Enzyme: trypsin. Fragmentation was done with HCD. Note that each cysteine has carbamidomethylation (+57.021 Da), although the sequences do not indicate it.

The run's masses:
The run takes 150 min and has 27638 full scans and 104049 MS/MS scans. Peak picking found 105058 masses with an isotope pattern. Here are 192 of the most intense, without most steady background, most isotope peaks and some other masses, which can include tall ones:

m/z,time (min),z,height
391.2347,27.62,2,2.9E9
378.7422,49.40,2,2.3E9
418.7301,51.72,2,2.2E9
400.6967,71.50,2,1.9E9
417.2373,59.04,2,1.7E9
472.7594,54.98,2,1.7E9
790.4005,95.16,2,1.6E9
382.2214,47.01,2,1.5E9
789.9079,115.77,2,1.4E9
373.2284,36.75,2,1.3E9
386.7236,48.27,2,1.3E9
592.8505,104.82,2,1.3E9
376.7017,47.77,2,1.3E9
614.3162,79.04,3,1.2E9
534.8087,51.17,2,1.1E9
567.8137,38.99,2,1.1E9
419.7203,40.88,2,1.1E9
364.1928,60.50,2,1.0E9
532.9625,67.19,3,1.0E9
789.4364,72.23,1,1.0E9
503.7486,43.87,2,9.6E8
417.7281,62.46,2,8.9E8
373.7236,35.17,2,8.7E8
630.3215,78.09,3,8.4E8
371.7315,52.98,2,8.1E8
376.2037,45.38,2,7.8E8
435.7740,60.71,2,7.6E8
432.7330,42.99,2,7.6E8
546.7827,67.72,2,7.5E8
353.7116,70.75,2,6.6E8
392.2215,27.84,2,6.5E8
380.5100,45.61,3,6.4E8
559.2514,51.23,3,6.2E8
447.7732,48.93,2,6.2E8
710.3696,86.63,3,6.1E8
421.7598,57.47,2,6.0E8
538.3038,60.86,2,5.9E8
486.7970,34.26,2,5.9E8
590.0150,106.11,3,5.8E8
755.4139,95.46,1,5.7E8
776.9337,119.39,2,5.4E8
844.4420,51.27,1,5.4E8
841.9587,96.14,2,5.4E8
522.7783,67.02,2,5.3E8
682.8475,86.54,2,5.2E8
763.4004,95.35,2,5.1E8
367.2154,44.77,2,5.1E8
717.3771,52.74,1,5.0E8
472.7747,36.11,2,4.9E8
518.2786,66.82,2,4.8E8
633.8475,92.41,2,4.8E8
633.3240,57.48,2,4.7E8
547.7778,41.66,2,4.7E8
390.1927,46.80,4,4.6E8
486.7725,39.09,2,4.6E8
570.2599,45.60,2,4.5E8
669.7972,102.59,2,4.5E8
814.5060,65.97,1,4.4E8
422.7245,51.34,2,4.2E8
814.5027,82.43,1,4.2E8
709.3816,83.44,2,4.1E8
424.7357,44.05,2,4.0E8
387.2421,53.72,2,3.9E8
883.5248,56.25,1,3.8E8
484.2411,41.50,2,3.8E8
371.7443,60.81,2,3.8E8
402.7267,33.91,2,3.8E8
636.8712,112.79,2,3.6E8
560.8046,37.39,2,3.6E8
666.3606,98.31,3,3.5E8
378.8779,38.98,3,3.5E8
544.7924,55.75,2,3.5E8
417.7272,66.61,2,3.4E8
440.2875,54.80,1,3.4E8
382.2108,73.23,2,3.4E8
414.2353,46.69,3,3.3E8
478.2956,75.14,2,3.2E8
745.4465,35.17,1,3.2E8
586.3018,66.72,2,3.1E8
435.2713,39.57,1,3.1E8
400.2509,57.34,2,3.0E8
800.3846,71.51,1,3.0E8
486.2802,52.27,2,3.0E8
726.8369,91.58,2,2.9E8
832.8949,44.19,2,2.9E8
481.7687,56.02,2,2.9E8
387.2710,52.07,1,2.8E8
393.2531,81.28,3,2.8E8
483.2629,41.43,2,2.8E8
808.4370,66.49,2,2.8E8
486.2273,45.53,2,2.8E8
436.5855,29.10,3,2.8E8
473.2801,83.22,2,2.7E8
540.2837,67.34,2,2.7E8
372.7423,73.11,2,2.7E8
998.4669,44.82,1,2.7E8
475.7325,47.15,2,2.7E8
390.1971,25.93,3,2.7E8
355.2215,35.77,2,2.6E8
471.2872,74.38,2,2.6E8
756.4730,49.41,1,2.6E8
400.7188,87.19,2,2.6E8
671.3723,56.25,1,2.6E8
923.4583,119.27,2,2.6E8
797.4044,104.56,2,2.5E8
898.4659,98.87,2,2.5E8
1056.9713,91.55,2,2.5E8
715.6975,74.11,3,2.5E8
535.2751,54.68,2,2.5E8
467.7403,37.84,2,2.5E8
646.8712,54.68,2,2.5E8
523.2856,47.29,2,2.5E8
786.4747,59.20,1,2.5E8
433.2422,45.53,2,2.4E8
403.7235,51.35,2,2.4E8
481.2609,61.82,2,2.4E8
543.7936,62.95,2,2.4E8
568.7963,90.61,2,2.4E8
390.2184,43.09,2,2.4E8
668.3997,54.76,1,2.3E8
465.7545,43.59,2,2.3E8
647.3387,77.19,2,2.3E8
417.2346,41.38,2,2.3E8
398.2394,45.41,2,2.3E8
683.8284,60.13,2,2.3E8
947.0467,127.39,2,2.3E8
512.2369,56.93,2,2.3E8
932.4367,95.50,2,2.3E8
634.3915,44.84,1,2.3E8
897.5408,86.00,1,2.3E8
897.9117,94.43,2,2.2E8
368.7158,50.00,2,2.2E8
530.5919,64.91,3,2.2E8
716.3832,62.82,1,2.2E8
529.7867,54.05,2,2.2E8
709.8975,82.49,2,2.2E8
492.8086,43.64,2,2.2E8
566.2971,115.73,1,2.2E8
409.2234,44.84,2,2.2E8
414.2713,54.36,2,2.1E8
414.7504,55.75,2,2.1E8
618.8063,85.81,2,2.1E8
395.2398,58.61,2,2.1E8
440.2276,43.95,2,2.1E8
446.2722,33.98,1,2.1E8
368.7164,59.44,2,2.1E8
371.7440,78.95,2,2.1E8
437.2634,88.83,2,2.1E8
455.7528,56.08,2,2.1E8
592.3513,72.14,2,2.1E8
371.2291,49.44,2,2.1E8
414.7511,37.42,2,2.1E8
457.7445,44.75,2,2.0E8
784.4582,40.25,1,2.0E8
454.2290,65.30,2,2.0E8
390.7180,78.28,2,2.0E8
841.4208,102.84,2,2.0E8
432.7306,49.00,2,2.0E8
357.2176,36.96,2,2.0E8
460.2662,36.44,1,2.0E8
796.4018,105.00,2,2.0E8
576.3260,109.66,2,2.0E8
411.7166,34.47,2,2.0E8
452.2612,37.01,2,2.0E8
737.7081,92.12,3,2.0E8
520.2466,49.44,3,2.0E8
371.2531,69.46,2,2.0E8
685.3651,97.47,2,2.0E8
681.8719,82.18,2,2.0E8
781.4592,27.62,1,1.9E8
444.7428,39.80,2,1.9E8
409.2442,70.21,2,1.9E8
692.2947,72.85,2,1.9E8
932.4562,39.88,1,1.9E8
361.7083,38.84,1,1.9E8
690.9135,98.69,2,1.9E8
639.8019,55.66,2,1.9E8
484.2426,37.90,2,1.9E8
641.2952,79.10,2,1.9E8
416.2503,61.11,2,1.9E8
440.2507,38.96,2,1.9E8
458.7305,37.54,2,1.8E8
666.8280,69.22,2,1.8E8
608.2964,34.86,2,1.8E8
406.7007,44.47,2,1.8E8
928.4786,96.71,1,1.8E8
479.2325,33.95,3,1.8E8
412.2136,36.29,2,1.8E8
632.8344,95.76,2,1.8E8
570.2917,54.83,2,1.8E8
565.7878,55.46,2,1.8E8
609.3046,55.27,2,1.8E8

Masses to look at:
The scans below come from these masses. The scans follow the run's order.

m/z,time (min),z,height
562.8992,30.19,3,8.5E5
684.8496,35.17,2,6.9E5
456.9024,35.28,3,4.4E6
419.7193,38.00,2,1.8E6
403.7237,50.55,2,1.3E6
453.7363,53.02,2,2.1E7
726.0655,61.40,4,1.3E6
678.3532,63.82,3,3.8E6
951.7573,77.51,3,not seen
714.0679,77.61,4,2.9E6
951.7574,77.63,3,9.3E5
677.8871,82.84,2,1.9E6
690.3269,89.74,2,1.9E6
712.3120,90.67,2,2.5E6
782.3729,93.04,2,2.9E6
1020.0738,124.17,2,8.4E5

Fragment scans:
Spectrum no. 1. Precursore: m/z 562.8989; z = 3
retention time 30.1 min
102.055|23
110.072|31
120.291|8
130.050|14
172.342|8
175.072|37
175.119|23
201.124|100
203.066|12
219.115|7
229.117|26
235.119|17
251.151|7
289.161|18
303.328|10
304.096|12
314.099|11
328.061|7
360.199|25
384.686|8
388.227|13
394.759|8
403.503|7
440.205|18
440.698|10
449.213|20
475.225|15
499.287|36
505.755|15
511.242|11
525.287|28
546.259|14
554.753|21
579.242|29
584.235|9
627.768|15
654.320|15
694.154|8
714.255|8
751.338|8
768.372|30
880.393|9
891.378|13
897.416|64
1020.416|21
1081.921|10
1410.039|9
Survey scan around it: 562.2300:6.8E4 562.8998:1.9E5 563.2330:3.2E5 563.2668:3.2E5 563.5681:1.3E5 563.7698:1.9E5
Peak assignments: 175.119 (y1), 289.161 (y2), 360.199 (y3), 475.225 (y4), 546.259 (y5), 891.378 (y8), 1020.416 (y9), 579.242 (y10(2+)), 627.768 (y11(2+)), 203.066 (b2), 314.099 (b3-H2O), 175.072 (a2), 102.055 (imm(E)), 110.072 (imm(H))
Candidate: DSETPHEDTEADANR
Confidence: 99%
Probable second peptide in the scan: DIENEHVNR [z=2] - 229.117 (b2), 388.227 (y3), 525.287 (y4), 768.372 (y6), 897.416 (y7)

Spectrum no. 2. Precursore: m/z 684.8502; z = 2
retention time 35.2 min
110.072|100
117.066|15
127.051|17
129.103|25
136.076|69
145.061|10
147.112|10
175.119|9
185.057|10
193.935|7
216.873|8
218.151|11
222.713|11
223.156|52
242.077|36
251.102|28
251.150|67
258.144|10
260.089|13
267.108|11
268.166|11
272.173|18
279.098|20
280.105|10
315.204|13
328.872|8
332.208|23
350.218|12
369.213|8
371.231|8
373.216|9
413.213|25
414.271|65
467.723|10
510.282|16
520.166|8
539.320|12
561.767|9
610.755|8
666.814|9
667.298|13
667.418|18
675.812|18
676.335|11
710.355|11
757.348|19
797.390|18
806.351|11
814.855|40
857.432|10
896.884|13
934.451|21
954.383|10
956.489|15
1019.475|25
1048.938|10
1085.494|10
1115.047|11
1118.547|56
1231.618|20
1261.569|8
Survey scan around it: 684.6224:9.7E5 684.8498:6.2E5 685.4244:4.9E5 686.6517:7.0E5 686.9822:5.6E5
Peak assignments: 147.112 (y1), 413.213 (y3), 1019.475 (y8), 1118.547 (y9), 1231.618 (y10), 251.150 (b2), 350.218 (b3), 956.489 (b8), 129.103 (y1-H2O), 258.144 (y2-H2O), 332.208 (b3-H2O), 223.156 (a2), 676.335 (p-NH3(2+)), 267.108 (internal HE), 110.072 (imm(H)), 136.076 (imm(Y))
Candidate: HLVSQEYVHEK
Confidence: 99%
Probable second peptide in the scan: GSDYDYNNSTHSAEHTPR [z=3] - 145.061 (b2), 175.119 (y1), 260.089 (b3), 272.173 (y2), 373.216 (y3), 710.355 (y6), 797.390 (y7), 934.451 (y8)

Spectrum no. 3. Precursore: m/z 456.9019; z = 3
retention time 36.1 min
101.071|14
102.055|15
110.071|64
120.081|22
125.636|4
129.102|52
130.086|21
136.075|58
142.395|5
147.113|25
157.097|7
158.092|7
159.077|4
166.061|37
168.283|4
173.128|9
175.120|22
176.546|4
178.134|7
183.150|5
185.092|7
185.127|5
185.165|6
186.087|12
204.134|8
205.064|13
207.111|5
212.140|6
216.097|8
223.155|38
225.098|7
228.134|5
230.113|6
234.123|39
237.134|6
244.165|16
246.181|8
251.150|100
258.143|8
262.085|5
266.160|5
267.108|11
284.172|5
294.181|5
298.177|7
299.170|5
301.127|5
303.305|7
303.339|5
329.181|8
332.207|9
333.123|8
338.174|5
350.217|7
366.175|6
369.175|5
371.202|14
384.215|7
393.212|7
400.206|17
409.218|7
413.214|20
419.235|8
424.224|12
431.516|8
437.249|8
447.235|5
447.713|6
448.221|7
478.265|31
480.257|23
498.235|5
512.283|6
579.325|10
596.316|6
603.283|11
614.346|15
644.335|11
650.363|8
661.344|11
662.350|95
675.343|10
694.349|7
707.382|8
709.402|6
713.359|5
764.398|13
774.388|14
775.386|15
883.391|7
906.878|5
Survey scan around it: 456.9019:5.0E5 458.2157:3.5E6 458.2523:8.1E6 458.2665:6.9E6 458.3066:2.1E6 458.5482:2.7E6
The same neutral mass as scan 2, in a different charge state. Shared peaks include scan 2's b2, b3, y1 and y3.
Peak assignments: 147.113 (y1), 413.214 (y3), 207.111 (y3(2+)), 512.283 (y4), 675.343 (y5), 338.174 (y5(2+)), 251.150 (b2), 350.217 (b3), 437.249 (b4), 694.349 (b6), 129.102 (y1-H2O), 130.086 (y1-NH3), 258.143 (y2-H2O), 332.207 (b3-H2O), 419.235 (b4-H2O), 603.283 (b10-NH3(2+)), 223.155 (a2), 366.175 (internal VHE), 101.071 (imm(Q)), 102.055 (imm(E)), 110.071 (imm(H)), 136.075 (imm(Y))
Candidate: HLVSQEYVHEK
Confidence: 99%
Probable second peptide in the scan: M[Oxidation]GGAVAAYR [z=2] - 175.120 (y1), 205.064 (b2), 262.085 (b3), 333.123 (b4), 409.218 (y3), 480.257 (y4), 579.325 (y5), 650.363 (y6), 707.382 (y7), 764.398 (y8)

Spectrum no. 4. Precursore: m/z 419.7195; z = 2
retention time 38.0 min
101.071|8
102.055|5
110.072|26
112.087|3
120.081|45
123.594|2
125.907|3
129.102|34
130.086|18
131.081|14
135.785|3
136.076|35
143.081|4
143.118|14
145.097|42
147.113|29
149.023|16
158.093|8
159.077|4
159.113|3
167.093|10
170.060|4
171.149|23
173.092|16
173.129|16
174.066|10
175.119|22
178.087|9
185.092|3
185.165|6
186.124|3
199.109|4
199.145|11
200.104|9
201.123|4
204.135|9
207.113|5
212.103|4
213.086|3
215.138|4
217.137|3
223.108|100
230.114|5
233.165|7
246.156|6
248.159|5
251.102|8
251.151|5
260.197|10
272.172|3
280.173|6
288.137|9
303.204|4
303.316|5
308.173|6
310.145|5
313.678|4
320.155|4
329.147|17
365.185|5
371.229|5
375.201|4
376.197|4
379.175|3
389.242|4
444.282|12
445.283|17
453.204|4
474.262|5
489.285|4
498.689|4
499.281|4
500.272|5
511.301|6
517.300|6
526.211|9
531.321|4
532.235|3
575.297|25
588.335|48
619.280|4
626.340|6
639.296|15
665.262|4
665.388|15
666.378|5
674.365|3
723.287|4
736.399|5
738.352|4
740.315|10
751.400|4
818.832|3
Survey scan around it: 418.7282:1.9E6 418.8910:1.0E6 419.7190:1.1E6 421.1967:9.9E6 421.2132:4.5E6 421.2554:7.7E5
Peak assignments: 147.113 (y1), 260.197 (y2), 389.242 (y3), 517.300 (y4), 588.335 (y5), 751.400 (y6), 376.197 (y6(2+)), 251.102 (b2), 129.102 (y1-H2O), 130.086 (y1-NH3), 371.229 (y3-H2O), 499.281 (y4-H2O), 500.272 (y4-NH3), 223.108 (a2), 329.147 (internal AQE), 101.071 (imm(Q)), 102.055 (imm(E)), 136.076 (imm(Y))
Candidate: SYAQELK
Confidence: 99%

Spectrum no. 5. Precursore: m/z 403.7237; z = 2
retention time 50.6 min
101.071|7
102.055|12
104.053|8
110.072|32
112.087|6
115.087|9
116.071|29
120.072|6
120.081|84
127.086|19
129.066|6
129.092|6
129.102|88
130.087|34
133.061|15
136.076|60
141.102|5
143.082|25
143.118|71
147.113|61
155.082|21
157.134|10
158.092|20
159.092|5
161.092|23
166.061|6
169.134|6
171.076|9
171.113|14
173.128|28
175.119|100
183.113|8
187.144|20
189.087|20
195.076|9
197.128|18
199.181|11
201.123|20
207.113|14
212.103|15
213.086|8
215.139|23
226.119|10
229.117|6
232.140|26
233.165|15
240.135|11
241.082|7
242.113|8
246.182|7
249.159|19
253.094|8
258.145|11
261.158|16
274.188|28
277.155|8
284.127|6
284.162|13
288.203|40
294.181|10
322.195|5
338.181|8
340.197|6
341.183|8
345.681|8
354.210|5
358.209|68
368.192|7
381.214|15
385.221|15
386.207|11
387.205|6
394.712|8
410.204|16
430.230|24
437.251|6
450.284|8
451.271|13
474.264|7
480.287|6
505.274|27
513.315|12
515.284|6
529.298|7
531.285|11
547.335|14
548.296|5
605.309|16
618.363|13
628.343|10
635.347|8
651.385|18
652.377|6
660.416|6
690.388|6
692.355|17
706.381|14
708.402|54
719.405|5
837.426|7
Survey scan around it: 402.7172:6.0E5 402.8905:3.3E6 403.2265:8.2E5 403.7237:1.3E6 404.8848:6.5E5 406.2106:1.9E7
Peak assignments: 147.113 (y1), 261.158 (y2), 358.209 (y3), 505.274 (y4), 618.363 (y5), 719.405 (y6), 189.087 (b2), 129.102 (y1-H2O), 130.087 (y1-NH3), 340.197 (y3-H2O), 341.183 (y3-NH3), 171.076 (b2-H2O), 284.162 (b3-H2O), 161.092 (a2), 394.712 (p-H2O(2+)), 120.081 (imm(F))
Candidate: STLFPNK
Confidence: 99%

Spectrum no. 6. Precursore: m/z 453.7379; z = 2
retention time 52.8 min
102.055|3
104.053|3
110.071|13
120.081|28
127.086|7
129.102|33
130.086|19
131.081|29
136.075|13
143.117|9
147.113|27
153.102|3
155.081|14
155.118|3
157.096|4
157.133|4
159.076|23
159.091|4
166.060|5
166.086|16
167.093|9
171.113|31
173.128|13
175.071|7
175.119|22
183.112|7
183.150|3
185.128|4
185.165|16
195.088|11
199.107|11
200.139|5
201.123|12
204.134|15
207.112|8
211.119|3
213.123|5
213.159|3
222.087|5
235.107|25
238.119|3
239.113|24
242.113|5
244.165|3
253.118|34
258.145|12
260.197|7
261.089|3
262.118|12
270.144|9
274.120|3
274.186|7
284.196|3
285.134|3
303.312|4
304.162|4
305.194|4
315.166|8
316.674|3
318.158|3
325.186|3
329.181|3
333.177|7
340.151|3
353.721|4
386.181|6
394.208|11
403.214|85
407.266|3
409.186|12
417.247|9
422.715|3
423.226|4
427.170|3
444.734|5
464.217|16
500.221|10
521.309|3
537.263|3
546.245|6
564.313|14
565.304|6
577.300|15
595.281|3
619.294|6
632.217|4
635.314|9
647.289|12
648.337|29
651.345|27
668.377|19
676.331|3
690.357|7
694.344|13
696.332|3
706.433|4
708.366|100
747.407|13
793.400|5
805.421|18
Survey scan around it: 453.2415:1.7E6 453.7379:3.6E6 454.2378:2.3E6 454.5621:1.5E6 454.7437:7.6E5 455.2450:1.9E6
Peak assignments: 175.119 (y1), 304.162 (y2), 417.247 (y3), 564.313 (y4), 651.345 (y5), 708.366 (y6), 805.421 (y7), 403.214 (y7(2+)), 199.107 (b2), 690.357 (y6-H2O), 394.208 (y7-H2O(2+)), 238.119 (b3-H2O), 171.113 (a2), 444.734 (p-H2O(2+)), 242.113 (internal PGS), 102.055 (imm(E)), 120.081 (imm(F))
Candidate: TPGSFIER
Confidence: 99%

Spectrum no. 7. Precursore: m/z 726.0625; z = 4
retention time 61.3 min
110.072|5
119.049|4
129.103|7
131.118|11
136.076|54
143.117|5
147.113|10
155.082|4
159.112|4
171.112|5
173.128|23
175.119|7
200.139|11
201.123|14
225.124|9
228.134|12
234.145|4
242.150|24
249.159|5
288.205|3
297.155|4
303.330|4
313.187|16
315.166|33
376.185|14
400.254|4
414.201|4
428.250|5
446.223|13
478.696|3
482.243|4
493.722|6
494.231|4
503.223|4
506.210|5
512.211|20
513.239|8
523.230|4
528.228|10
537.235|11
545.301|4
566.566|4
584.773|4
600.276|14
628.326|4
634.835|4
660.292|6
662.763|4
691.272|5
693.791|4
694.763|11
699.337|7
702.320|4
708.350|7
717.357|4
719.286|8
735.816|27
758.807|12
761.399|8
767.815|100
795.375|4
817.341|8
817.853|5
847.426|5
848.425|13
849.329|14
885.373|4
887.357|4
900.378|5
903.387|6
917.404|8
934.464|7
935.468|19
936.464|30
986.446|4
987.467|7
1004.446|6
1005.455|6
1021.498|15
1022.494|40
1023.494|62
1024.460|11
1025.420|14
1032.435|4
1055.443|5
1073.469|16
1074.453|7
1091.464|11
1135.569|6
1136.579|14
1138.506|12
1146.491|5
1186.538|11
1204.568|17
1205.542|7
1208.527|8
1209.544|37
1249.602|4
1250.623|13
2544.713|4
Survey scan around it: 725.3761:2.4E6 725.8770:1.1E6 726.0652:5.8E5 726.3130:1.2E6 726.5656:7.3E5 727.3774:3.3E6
Peak assignments: 147.113 (y1), 376.185 (y4), 513.239 (y5), 600.276 (y6), 699.337 (y7), 917.404 (y8), 1032.435 (y9), 1146.491 (y10), 719.286 (y13(2+)), 767.815 (y14(2+)), 512.211 (y14(3+)), 566.566 (y15(3+)), 171.112 (b2), 482.243 (b5), 702.320 (b7), 903.387 (b9), 1004.446 (b10), 1091.464 (b11), 1204.568 (b12), 129.103 (y1-H2O), 900.378 (y8-NH3), 735.816 (y14-CH4SO(2+)), 758.807 (y14-H2O(2+)), 885.373 (b9-H2O), 986.446 (b10-H2O), 493.722 (b10-H2O(2+)), 1073.469 (b11-H2O), 1074.453 (b11-NH3), 537.235 (b11-H2O(2+)), 1186.538 (b12-H2O), 143.117 (a2), 110.072 (imm(H)), 136.076 (imm(Y)), 1005.455 (b10 M+1)
Candidate: VASSHGYSNTSLYPGSM[Oxidation]NDW[Dioxidation]VSHGGDK
Confidence: 90%

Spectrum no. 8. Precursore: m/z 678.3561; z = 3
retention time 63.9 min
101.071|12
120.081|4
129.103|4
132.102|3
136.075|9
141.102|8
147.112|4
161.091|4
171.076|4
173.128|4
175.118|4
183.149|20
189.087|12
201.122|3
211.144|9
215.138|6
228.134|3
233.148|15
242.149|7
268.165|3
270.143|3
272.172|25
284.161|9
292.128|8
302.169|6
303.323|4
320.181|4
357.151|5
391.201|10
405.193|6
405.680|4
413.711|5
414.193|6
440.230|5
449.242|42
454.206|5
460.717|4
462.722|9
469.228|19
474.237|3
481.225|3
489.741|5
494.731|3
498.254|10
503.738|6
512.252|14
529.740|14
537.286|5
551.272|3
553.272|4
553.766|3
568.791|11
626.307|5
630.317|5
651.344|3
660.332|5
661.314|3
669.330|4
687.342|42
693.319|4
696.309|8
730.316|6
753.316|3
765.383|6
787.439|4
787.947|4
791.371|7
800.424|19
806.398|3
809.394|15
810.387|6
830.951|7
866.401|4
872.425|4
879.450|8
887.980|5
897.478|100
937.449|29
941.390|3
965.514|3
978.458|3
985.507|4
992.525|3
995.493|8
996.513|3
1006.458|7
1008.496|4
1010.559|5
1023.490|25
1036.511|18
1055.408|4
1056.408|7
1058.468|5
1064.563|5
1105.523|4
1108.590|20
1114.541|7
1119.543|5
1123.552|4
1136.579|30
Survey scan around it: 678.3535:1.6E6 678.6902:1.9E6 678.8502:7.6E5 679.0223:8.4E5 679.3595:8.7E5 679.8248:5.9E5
Peak assignments: 175.118 (y1), 272.172 (y2), 630.317 (y5), 687.342 (y6), 800.424 (y7), 897.478 (y8), 449.242 (y8(2+)), 1010.559 (y9), 787.439 (y14(2+)), 830.951 (y15(2+)), 887.980 (y16(2+)), 730.316 (b7), 414.193 (b8(2+)), 462.722 (b9(2+)), 1023.490 (b10), 512.252 (b10(2+)), 1136.579 (b11), 568.791 (b11(2+)), 669.330 (y6-H2O), 440.230 (y8-H2O(2+)), 357.151 (b7-NH3(2+)), 405.193 (b8-H2O(2+)), 405.680 (b8-NH3(2+)), 454.206 (b9-NH3(2+)), 1006.458 (b10-NH3), 503.738 (b10-NH3(2+)), 1119.543 (b11-NH3), 872.425 (b17-H2O(2+)), 995.493 (a10), 1108.590 (a11), 183.149 (internal IP-CO), 211.144 (internal IP), 268.165 (internal PLG), 101.071 (imm(Q)), 787.947 (y14(2+) M+1)
Candidate: GSNNSNRPPVIPLGTQEPR
Confidence: 99%

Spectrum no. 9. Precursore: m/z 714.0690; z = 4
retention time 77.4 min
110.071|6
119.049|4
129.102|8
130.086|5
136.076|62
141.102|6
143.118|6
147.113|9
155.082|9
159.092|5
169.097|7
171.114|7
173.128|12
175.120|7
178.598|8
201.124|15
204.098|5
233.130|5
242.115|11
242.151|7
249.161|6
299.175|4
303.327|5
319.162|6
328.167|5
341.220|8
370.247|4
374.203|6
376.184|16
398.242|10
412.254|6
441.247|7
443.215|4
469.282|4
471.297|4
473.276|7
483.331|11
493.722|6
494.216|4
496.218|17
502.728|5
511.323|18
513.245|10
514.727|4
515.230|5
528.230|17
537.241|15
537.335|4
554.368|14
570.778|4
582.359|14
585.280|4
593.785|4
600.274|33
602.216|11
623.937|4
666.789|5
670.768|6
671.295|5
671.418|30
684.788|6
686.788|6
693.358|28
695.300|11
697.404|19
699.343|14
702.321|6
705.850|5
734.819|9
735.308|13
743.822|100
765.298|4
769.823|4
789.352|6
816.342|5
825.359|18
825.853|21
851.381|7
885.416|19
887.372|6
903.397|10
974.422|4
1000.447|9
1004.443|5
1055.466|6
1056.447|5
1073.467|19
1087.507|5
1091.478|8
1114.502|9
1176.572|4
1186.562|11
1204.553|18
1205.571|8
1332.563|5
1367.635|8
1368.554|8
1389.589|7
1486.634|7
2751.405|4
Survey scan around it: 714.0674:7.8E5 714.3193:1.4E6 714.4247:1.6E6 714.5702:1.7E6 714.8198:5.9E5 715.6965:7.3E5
Compared with scan 7, the neutral mass is about 47.97 Da lighter. The peaks in common include that scan's b10, b11, b12, y1, y4, y5, y6 and y7. Shifted by that mass, divided by the ion's charge: scan 7's y13(2+) to 695.300, y14(2+) to 743.822, y14(3+) to 496.218.
Peak assignments: 147.113 (y1), 319.162 (y3), 376.184 (y4), 513.245 (y5), 600.274 (y6), 699.343 (y7), 885.416 (y8), 443.215 (y8(2+)), 1000.447 (y9), 1114.502 (y10), 1332.563 (y12), 666.789 (y12(2+)), 1389.589 (y13), 695.300 (y13(2+)), 1486.634 (y14), 743.822 (y14(2+)), 496.218 (y14(3+)), 825.359 (y15(2+)), 171.114 (b2), 702.321 (b7), 789.352 (b8), 903.397 (b9), 1004.443 (b10), 502.728 (b10(2+)), 1091.478 (b11), 1204.553 (b12), 1367.635 (b13), 129.102 (y1-H2O), 130.086 (y1-NH3), 686.788 (y13-NH3(2+)), 734.819 (y14-H2O(2+)), 735.308 (y14-NH3(2+)), 816.342 (y15-H2O(2+)), 493.722 (b10-H2O(2+)), 494.216 (b10-NH3(2+)), 1073.467 (b11-H2O), 537.241 (b11-H2O(2+)), 1186.562 (b12-H2O), 593.785 (b12-H2O(2+)), 143.118 (a2), 1176.572 (a12), 155.082 (internal PG), 173.128 (internal SL-CO), 201.124 (internal SL), 242.115 (internal PGS), 110.071 (imm(H)), 136.076 (imm(Y)), 159.092 (imm(W))
Candidate: VASSHGYSNTSLYPGSMNDWVSHGGDK
Confidence: 99%

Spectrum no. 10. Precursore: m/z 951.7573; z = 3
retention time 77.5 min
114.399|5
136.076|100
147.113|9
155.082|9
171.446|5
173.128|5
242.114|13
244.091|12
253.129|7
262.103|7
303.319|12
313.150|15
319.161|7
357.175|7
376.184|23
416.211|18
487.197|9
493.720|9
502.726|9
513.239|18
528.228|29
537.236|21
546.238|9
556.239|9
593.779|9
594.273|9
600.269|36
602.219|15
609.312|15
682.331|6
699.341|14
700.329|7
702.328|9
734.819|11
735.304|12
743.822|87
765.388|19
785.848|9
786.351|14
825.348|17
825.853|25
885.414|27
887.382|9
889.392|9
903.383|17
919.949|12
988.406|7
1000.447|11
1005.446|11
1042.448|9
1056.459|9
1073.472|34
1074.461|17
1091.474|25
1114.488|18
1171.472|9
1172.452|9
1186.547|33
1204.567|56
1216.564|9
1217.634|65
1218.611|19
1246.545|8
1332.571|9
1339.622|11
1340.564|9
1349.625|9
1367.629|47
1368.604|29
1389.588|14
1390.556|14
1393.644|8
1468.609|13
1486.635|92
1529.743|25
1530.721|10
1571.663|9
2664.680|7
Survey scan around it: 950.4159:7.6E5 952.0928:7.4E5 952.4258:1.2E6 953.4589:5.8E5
Same neutral mass as scan 9, in a different charge state and at about the same time. Recurring here: scan 9's y8, y9, y10, y12, y13, y14, y14(2+) and y15(2+).
Peak assignments: 147.113 (y1), 319.161 (y3), 376.184 (y4), 513.239 (y5), 600.269 (y6), 699.341 (y7), 885.414 (y8), 1000.447 (y9), 1114.488 (y10), 1332.571 (y12), 1389.588 (y13), 1486.635 (y14), 743.822 (y14(2+)), 825.348 (y15(2+)), 702.328 (b7), 903.383 (b9), 502.726 (b10(2+)), 1091.474 (b11), 546.238 (b11(2+)), 1204.567 (b12), 1367.629 (b13), 1468.609 (y14-H2O), 734.819 (y14-H2O(2+)), 735.304 (y14-NH3(2+)), 1246.545 (y23-NH3(2+)), 1368.604 (y26-H2O(2+)), 493.720 (b10-H2O(2+)), 1073.472 (b11-H2O), 1074.461 (b11-NH3), 537.236 (b11-H2O(2+)), 1186.547 (b12-H2O), 593.779 (b12-H2O(2+)), 594.273 (b12-NH3(2+)), 1349.625 (b13-H2O), 1339.622 (a13), 155.082 (internal PG), 242.114 (internal PGS), 416.211 (internal NTSL), 487.197 (internal PGSMN), 602.219 (internal PGSMND), 136.076 (imm(Y)), 825.853 (y15(2+) M+1)
Candidate: VASSHGYSNTSLYPGSMNDWVSHGGDK
Confidence: 99%

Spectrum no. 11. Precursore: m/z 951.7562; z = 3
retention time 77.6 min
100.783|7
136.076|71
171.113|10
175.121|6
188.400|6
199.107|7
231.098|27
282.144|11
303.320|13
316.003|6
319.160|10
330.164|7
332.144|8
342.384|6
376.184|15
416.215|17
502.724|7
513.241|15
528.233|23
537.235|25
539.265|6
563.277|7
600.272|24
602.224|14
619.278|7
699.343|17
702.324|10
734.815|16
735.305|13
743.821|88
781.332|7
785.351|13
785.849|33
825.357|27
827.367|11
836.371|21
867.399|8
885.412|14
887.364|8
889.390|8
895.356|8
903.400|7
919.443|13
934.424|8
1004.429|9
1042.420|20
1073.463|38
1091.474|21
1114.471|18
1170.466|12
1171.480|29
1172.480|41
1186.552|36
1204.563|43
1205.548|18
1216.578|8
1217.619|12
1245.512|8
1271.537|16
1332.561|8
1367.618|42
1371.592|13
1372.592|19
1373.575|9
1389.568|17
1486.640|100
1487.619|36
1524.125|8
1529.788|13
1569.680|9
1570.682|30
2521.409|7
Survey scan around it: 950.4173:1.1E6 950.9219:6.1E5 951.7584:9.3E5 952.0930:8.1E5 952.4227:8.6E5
The same neutral mass as scan 9, at another charge and at about the same time. Shared peaks include scan 9's y6, y7, y8, y12, y13, y14, y14(2+) and y15(2+).
Peak assignments: 319.160 (y3), 376.184 (y4), 513.241 (y5), 600.272 (y6), 699.343 (y7), 885.412 (y8), 1114.471 (y10), 1245.512 (y11), 1332.561 (y12), 1389.568 (y13), 1486.640 (y14), 743.821 (y14(2+)), 825.357 (y15(2+)), 171.113 (b2), 539.265 (b6), 702.324 (b7), 903.400 (b9), 1004.429 (b10), 502.724 (b10(2+)), 1091.474 (b11), 1204.563 (b12), 1367.618 (b13), 867.399 (y8-H2O), 1371.592 (y13-H2O), 734.815 (y14-H2O(2+)), 735.305 (y14-NH3(2+)), 1073.463 (b11-H2O), 537.235 (b11-H2O(2+)), 1186.552 (b12-H2O), 416.215 (internal NTSL), 602.224 (internal PGSMND), 136.076 (imm(Y)), 1372.592 (y13-H2O M+1)
Candidate: VASSHGYSNTSLYPGSMNDWVSHGGDK
Confidence: 99%

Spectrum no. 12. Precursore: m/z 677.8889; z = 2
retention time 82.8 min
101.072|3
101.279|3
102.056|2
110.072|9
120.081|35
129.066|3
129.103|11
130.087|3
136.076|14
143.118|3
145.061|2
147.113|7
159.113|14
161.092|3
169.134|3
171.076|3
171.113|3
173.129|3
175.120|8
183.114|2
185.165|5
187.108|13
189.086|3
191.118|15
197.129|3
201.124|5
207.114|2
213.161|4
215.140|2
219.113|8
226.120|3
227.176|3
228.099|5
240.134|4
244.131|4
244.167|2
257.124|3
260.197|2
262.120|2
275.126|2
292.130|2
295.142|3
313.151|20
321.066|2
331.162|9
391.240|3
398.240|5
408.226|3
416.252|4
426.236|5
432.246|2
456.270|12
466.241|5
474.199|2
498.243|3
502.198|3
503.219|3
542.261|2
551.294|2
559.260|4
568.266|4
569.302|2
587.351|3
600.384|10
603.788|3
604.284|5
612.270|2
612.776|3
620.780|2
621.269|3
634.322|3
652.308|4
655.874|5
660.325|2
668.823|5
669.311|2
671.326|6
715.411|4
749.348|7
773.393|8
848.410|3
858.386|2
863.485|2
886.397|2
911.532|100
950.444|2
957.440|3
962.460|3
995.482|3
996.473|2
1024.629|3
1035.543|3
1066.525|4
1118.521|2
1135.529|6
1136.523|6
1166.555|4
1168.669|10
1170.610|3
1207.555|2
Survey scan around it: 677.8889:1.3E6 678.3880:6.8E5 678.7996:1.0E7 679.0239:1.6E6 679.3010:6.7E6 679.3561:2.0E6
Peak assignments: 175.120 (y1), 600.384 (y5), 715.411 (y6), 911.532 (y8), 456.270 (y8(2+)), 1168.669 (y11), 187.108 (b2), 244.131 (b3), 331.162 (b4), 226.120 (b3-H2O), 313.151 (b4-H2O), 426.236 (b5-H2O), 159.113 (a2), 101.072 (imm(Q))
Candidate: SVGSIPVDQVVVR
Confidence: 99%

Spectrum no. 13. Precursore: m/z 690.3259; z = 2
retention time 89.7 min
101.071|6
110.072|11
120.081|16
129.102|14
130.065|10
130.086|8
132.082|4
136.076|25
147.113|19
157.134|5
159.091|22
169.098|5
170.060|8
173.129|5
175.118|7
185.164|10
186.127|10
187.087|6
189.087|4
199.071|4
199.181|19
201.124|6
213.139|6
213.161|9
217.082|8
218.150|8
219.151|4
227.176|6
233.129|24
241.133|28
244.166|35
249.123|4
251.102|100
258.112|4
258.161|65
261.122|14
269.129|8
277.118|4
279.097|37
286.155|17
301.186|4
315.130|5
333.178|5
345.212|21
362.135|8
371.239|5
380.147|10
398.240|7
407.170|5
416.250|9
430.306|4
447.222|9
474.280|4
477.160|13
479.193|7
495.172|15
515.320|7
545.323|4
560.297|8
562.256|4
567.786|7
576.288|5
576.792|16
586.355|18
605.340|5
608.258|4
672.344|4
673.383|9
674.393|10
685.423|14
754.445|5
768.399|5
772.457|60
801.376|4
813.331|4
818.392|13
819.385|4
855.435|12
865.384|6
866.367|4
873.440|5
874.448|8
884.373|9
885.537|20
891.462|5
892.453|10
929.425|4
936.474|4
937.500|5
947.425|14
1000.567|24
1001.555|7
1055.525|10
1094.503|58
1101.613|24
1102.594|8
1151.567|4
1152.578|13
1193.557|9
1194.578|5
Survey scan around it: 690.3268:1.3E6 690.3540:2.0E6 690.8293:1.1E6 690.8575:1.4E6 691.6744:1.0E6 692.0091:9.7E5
Peak assignments: 147.113 (y1), 333.178 (y3), 447.222 (y4), 560.297 (y5), 818.392 (y7), 947.425 (y8), 1094.503 (y9), 1193.557 (y10), 286.155 (b2), 562.256 (b4), 129.102 (y1-H2O), 130.086 (y1-NH3), 801.376 (y7-NH3), 929.425 (y8-H2O), 258.161 (a2), 120.081 (imm(F)), 159.091 (imm(W))
Candidate: WVFEEEINGEK
Confidence: 99%

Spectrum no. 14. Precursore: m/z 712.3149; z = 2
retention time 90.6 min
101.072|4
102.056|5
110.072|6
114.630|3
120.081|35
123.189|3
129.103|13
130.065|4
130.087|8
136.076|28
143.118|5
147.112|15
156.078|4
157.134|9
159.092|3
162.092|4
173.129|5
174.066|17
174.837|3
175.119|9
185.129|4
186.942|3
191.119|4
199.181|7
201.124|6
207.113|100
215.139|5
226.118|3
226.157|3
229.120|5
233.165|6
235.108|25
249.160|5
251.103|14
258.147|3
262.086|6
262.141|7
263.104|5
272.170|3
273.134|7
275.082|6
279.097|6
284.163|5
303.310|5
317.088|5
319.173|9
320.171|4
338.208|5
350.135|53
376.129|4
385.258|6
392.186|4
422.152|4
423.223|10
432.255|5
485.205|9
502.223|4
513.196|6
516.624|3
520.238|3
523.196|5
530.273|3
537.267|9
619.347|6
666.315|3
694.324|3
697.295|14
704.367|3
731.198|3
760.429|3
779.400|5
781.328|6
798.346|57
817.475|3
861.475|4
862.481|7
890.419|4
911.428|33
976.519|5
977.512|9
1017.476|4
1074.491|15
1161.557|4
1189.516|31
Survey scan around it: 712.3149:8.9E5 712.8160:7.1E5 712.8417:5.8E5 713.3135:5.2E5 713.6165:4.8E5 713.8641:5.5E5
Peak assignments: 147.112 (y1), 423.223 (y3), 537.267 (y4), 697.295 (y5), 798.346 (y6), 911.428 (y7), 1074.491 (y8), 1189.516 (y9), 235.108 (b2), 350.135 (b3), 513.196 (b4), 129.103 (y1-H2O), 130.087 (y1-NH3), 258.147 (y2-H2O), 520.238 (y4-NH3), 207.113 (a2), 485.205 (a4), 215.139 (internal IT), 251.103 (internal DY-CO), 262.086 (internal TC), 263.104 (internal FD), 275.082 (internal CN), 279.097 (internal DY), 376.129 (internal TCN), 523.196 (internal TCNF), 102.056 (imm(E)), 120.081 (imm(F)), 136.076 (imm(Y))
Candidate: SFDYITCNFEK
Confidence: 99%

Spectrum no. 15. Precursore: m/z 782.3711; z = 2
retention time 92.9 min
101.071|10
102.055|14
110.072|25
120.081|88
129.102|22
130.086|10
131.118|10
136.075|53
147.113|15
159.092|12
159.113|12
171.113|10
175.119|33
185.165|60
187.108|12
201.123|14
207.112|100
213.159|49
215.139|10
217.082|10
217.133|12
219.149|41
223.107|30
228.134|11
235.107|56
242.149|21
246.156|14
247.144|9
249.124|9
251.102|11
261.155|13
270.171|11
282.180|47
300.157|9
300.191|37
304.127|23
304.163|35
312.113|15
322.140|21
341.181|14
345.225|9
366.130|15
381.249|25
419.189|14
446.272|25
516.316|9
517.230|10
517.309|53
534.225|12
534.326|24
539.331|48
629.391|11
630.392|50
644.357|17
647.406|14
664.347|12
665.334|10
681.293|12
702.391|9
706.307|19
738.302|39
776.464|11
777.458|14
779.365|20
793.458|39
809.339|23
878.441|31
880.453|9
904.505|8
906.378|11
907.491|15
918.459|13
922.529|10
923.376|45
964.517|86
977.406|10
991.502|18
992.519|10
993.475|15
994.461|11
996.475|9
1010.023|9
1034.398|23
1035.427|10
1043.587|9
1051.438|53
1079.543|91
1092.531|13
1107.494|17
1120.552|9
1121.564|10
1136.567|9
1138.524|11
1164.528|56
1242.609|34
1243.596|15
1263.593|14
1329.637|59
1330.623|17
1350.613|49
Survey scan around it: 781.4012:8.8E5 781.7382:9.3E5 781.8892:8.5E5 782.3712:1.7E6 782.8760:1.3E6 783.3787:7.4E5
Peak assignments: 175.119 (y1), 246.156 (y2), 345.225 (y3), 446.272 (y4), 517.309 (y5), 630.392 (y6), 793.458 (y7), 907.491 (y8), 964.517 (y9), 1079.543 (y10), 1242.609 (y11), 1329.637 (y12), 235.107 (b2), 322.140 (b3), 304.127 (b3-H2O), 207.112 (a2), 366.130 (internal SYD), 120.081 (imm(F)), 136.075 (imm(Y))
Candidate: SFSYDGNYLATVAR
Confidence: 99%

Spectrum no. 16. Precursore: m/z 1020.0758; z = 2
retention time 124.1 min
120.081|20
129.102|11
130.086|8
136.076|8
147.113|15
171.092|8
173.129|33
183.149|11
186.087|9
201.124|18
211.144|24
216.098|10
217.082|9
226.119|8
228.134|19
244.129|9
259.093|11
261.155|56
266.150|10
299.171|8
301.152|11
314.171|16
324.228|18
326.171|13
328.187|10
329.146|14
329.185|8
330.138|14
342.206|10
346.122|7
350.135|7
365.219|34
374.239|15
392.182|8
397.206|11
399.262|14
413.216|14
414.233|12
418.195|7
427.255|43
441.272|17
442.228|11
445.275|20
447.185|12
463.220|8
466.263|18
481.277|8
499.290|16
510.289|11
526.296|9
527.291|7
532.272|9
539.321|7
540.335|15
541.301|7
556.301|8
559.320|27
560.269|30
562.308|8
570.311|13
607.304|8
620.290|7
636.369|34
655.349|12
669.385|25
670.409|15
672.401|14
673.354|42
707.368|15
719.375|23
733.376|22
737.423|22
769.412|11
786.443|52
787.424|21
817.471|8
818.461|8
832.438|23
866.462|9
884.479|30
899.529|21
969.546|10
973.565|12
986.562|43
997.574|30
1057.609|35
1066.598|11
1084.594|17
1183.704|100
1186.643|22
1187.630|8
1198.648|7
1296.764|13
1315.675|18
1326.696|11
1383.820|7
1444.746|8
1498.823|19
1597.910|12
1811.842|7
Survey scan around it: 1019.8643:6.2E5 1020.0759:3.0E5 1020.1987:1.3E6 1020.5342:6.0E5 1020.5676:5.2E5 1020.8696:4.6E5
Peak assignments: 147.113 (y1), 817.471 (y7), 973.565 (y9), 1183.704 (y11), 1383.820 (y13), 1597.910 (y15), 329.146 (b4), 442.228 (b5), 541.301 (b6), 129.102 (y1-H2O), 130.086 (y1-NH3), 899.529 (y8-NH3), 301.152 (a4), 414.233 (a5)
Candidate: GGDVLVDSLPIGVNTTQILK
Confidence: 90%

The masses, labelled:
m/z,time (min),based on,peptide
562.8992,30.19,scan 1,DSETPHEDTEADANR
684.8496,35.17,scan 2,HLVSQEYVHEK
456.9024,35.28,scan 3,HLVSQEYVHEK
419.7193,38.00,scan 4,SYAQELK
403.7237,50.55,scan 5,STLFPNK
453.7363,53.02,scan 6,TPGSFIER
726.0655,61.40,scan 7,VASSHGYSNTSLYPGSM[Oxidation]NDW[Dioxidation]VSHGGDK
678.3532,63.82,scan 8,GSNNSNRPPVIPLGTQEPR
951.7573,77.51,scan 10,VASSHGYSNTSLYPGSMNDWVSHGGDK
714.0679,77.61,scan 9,VASSHGYSNTSLYPGSMNDWVSHGGDK
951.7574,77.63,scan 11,VASSHGYSNTSLYPGSMNDWVSHGGDK
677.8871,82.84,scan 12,SVGSIPVDQVVVR
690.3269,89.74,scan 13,WVFEEEINGEK
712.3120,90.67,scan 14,SFDYITCNFEK
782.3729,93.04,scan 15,SFSYDGNYLATVAR
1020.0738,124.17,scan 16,GGDVLVDSLPIGVNTTQILK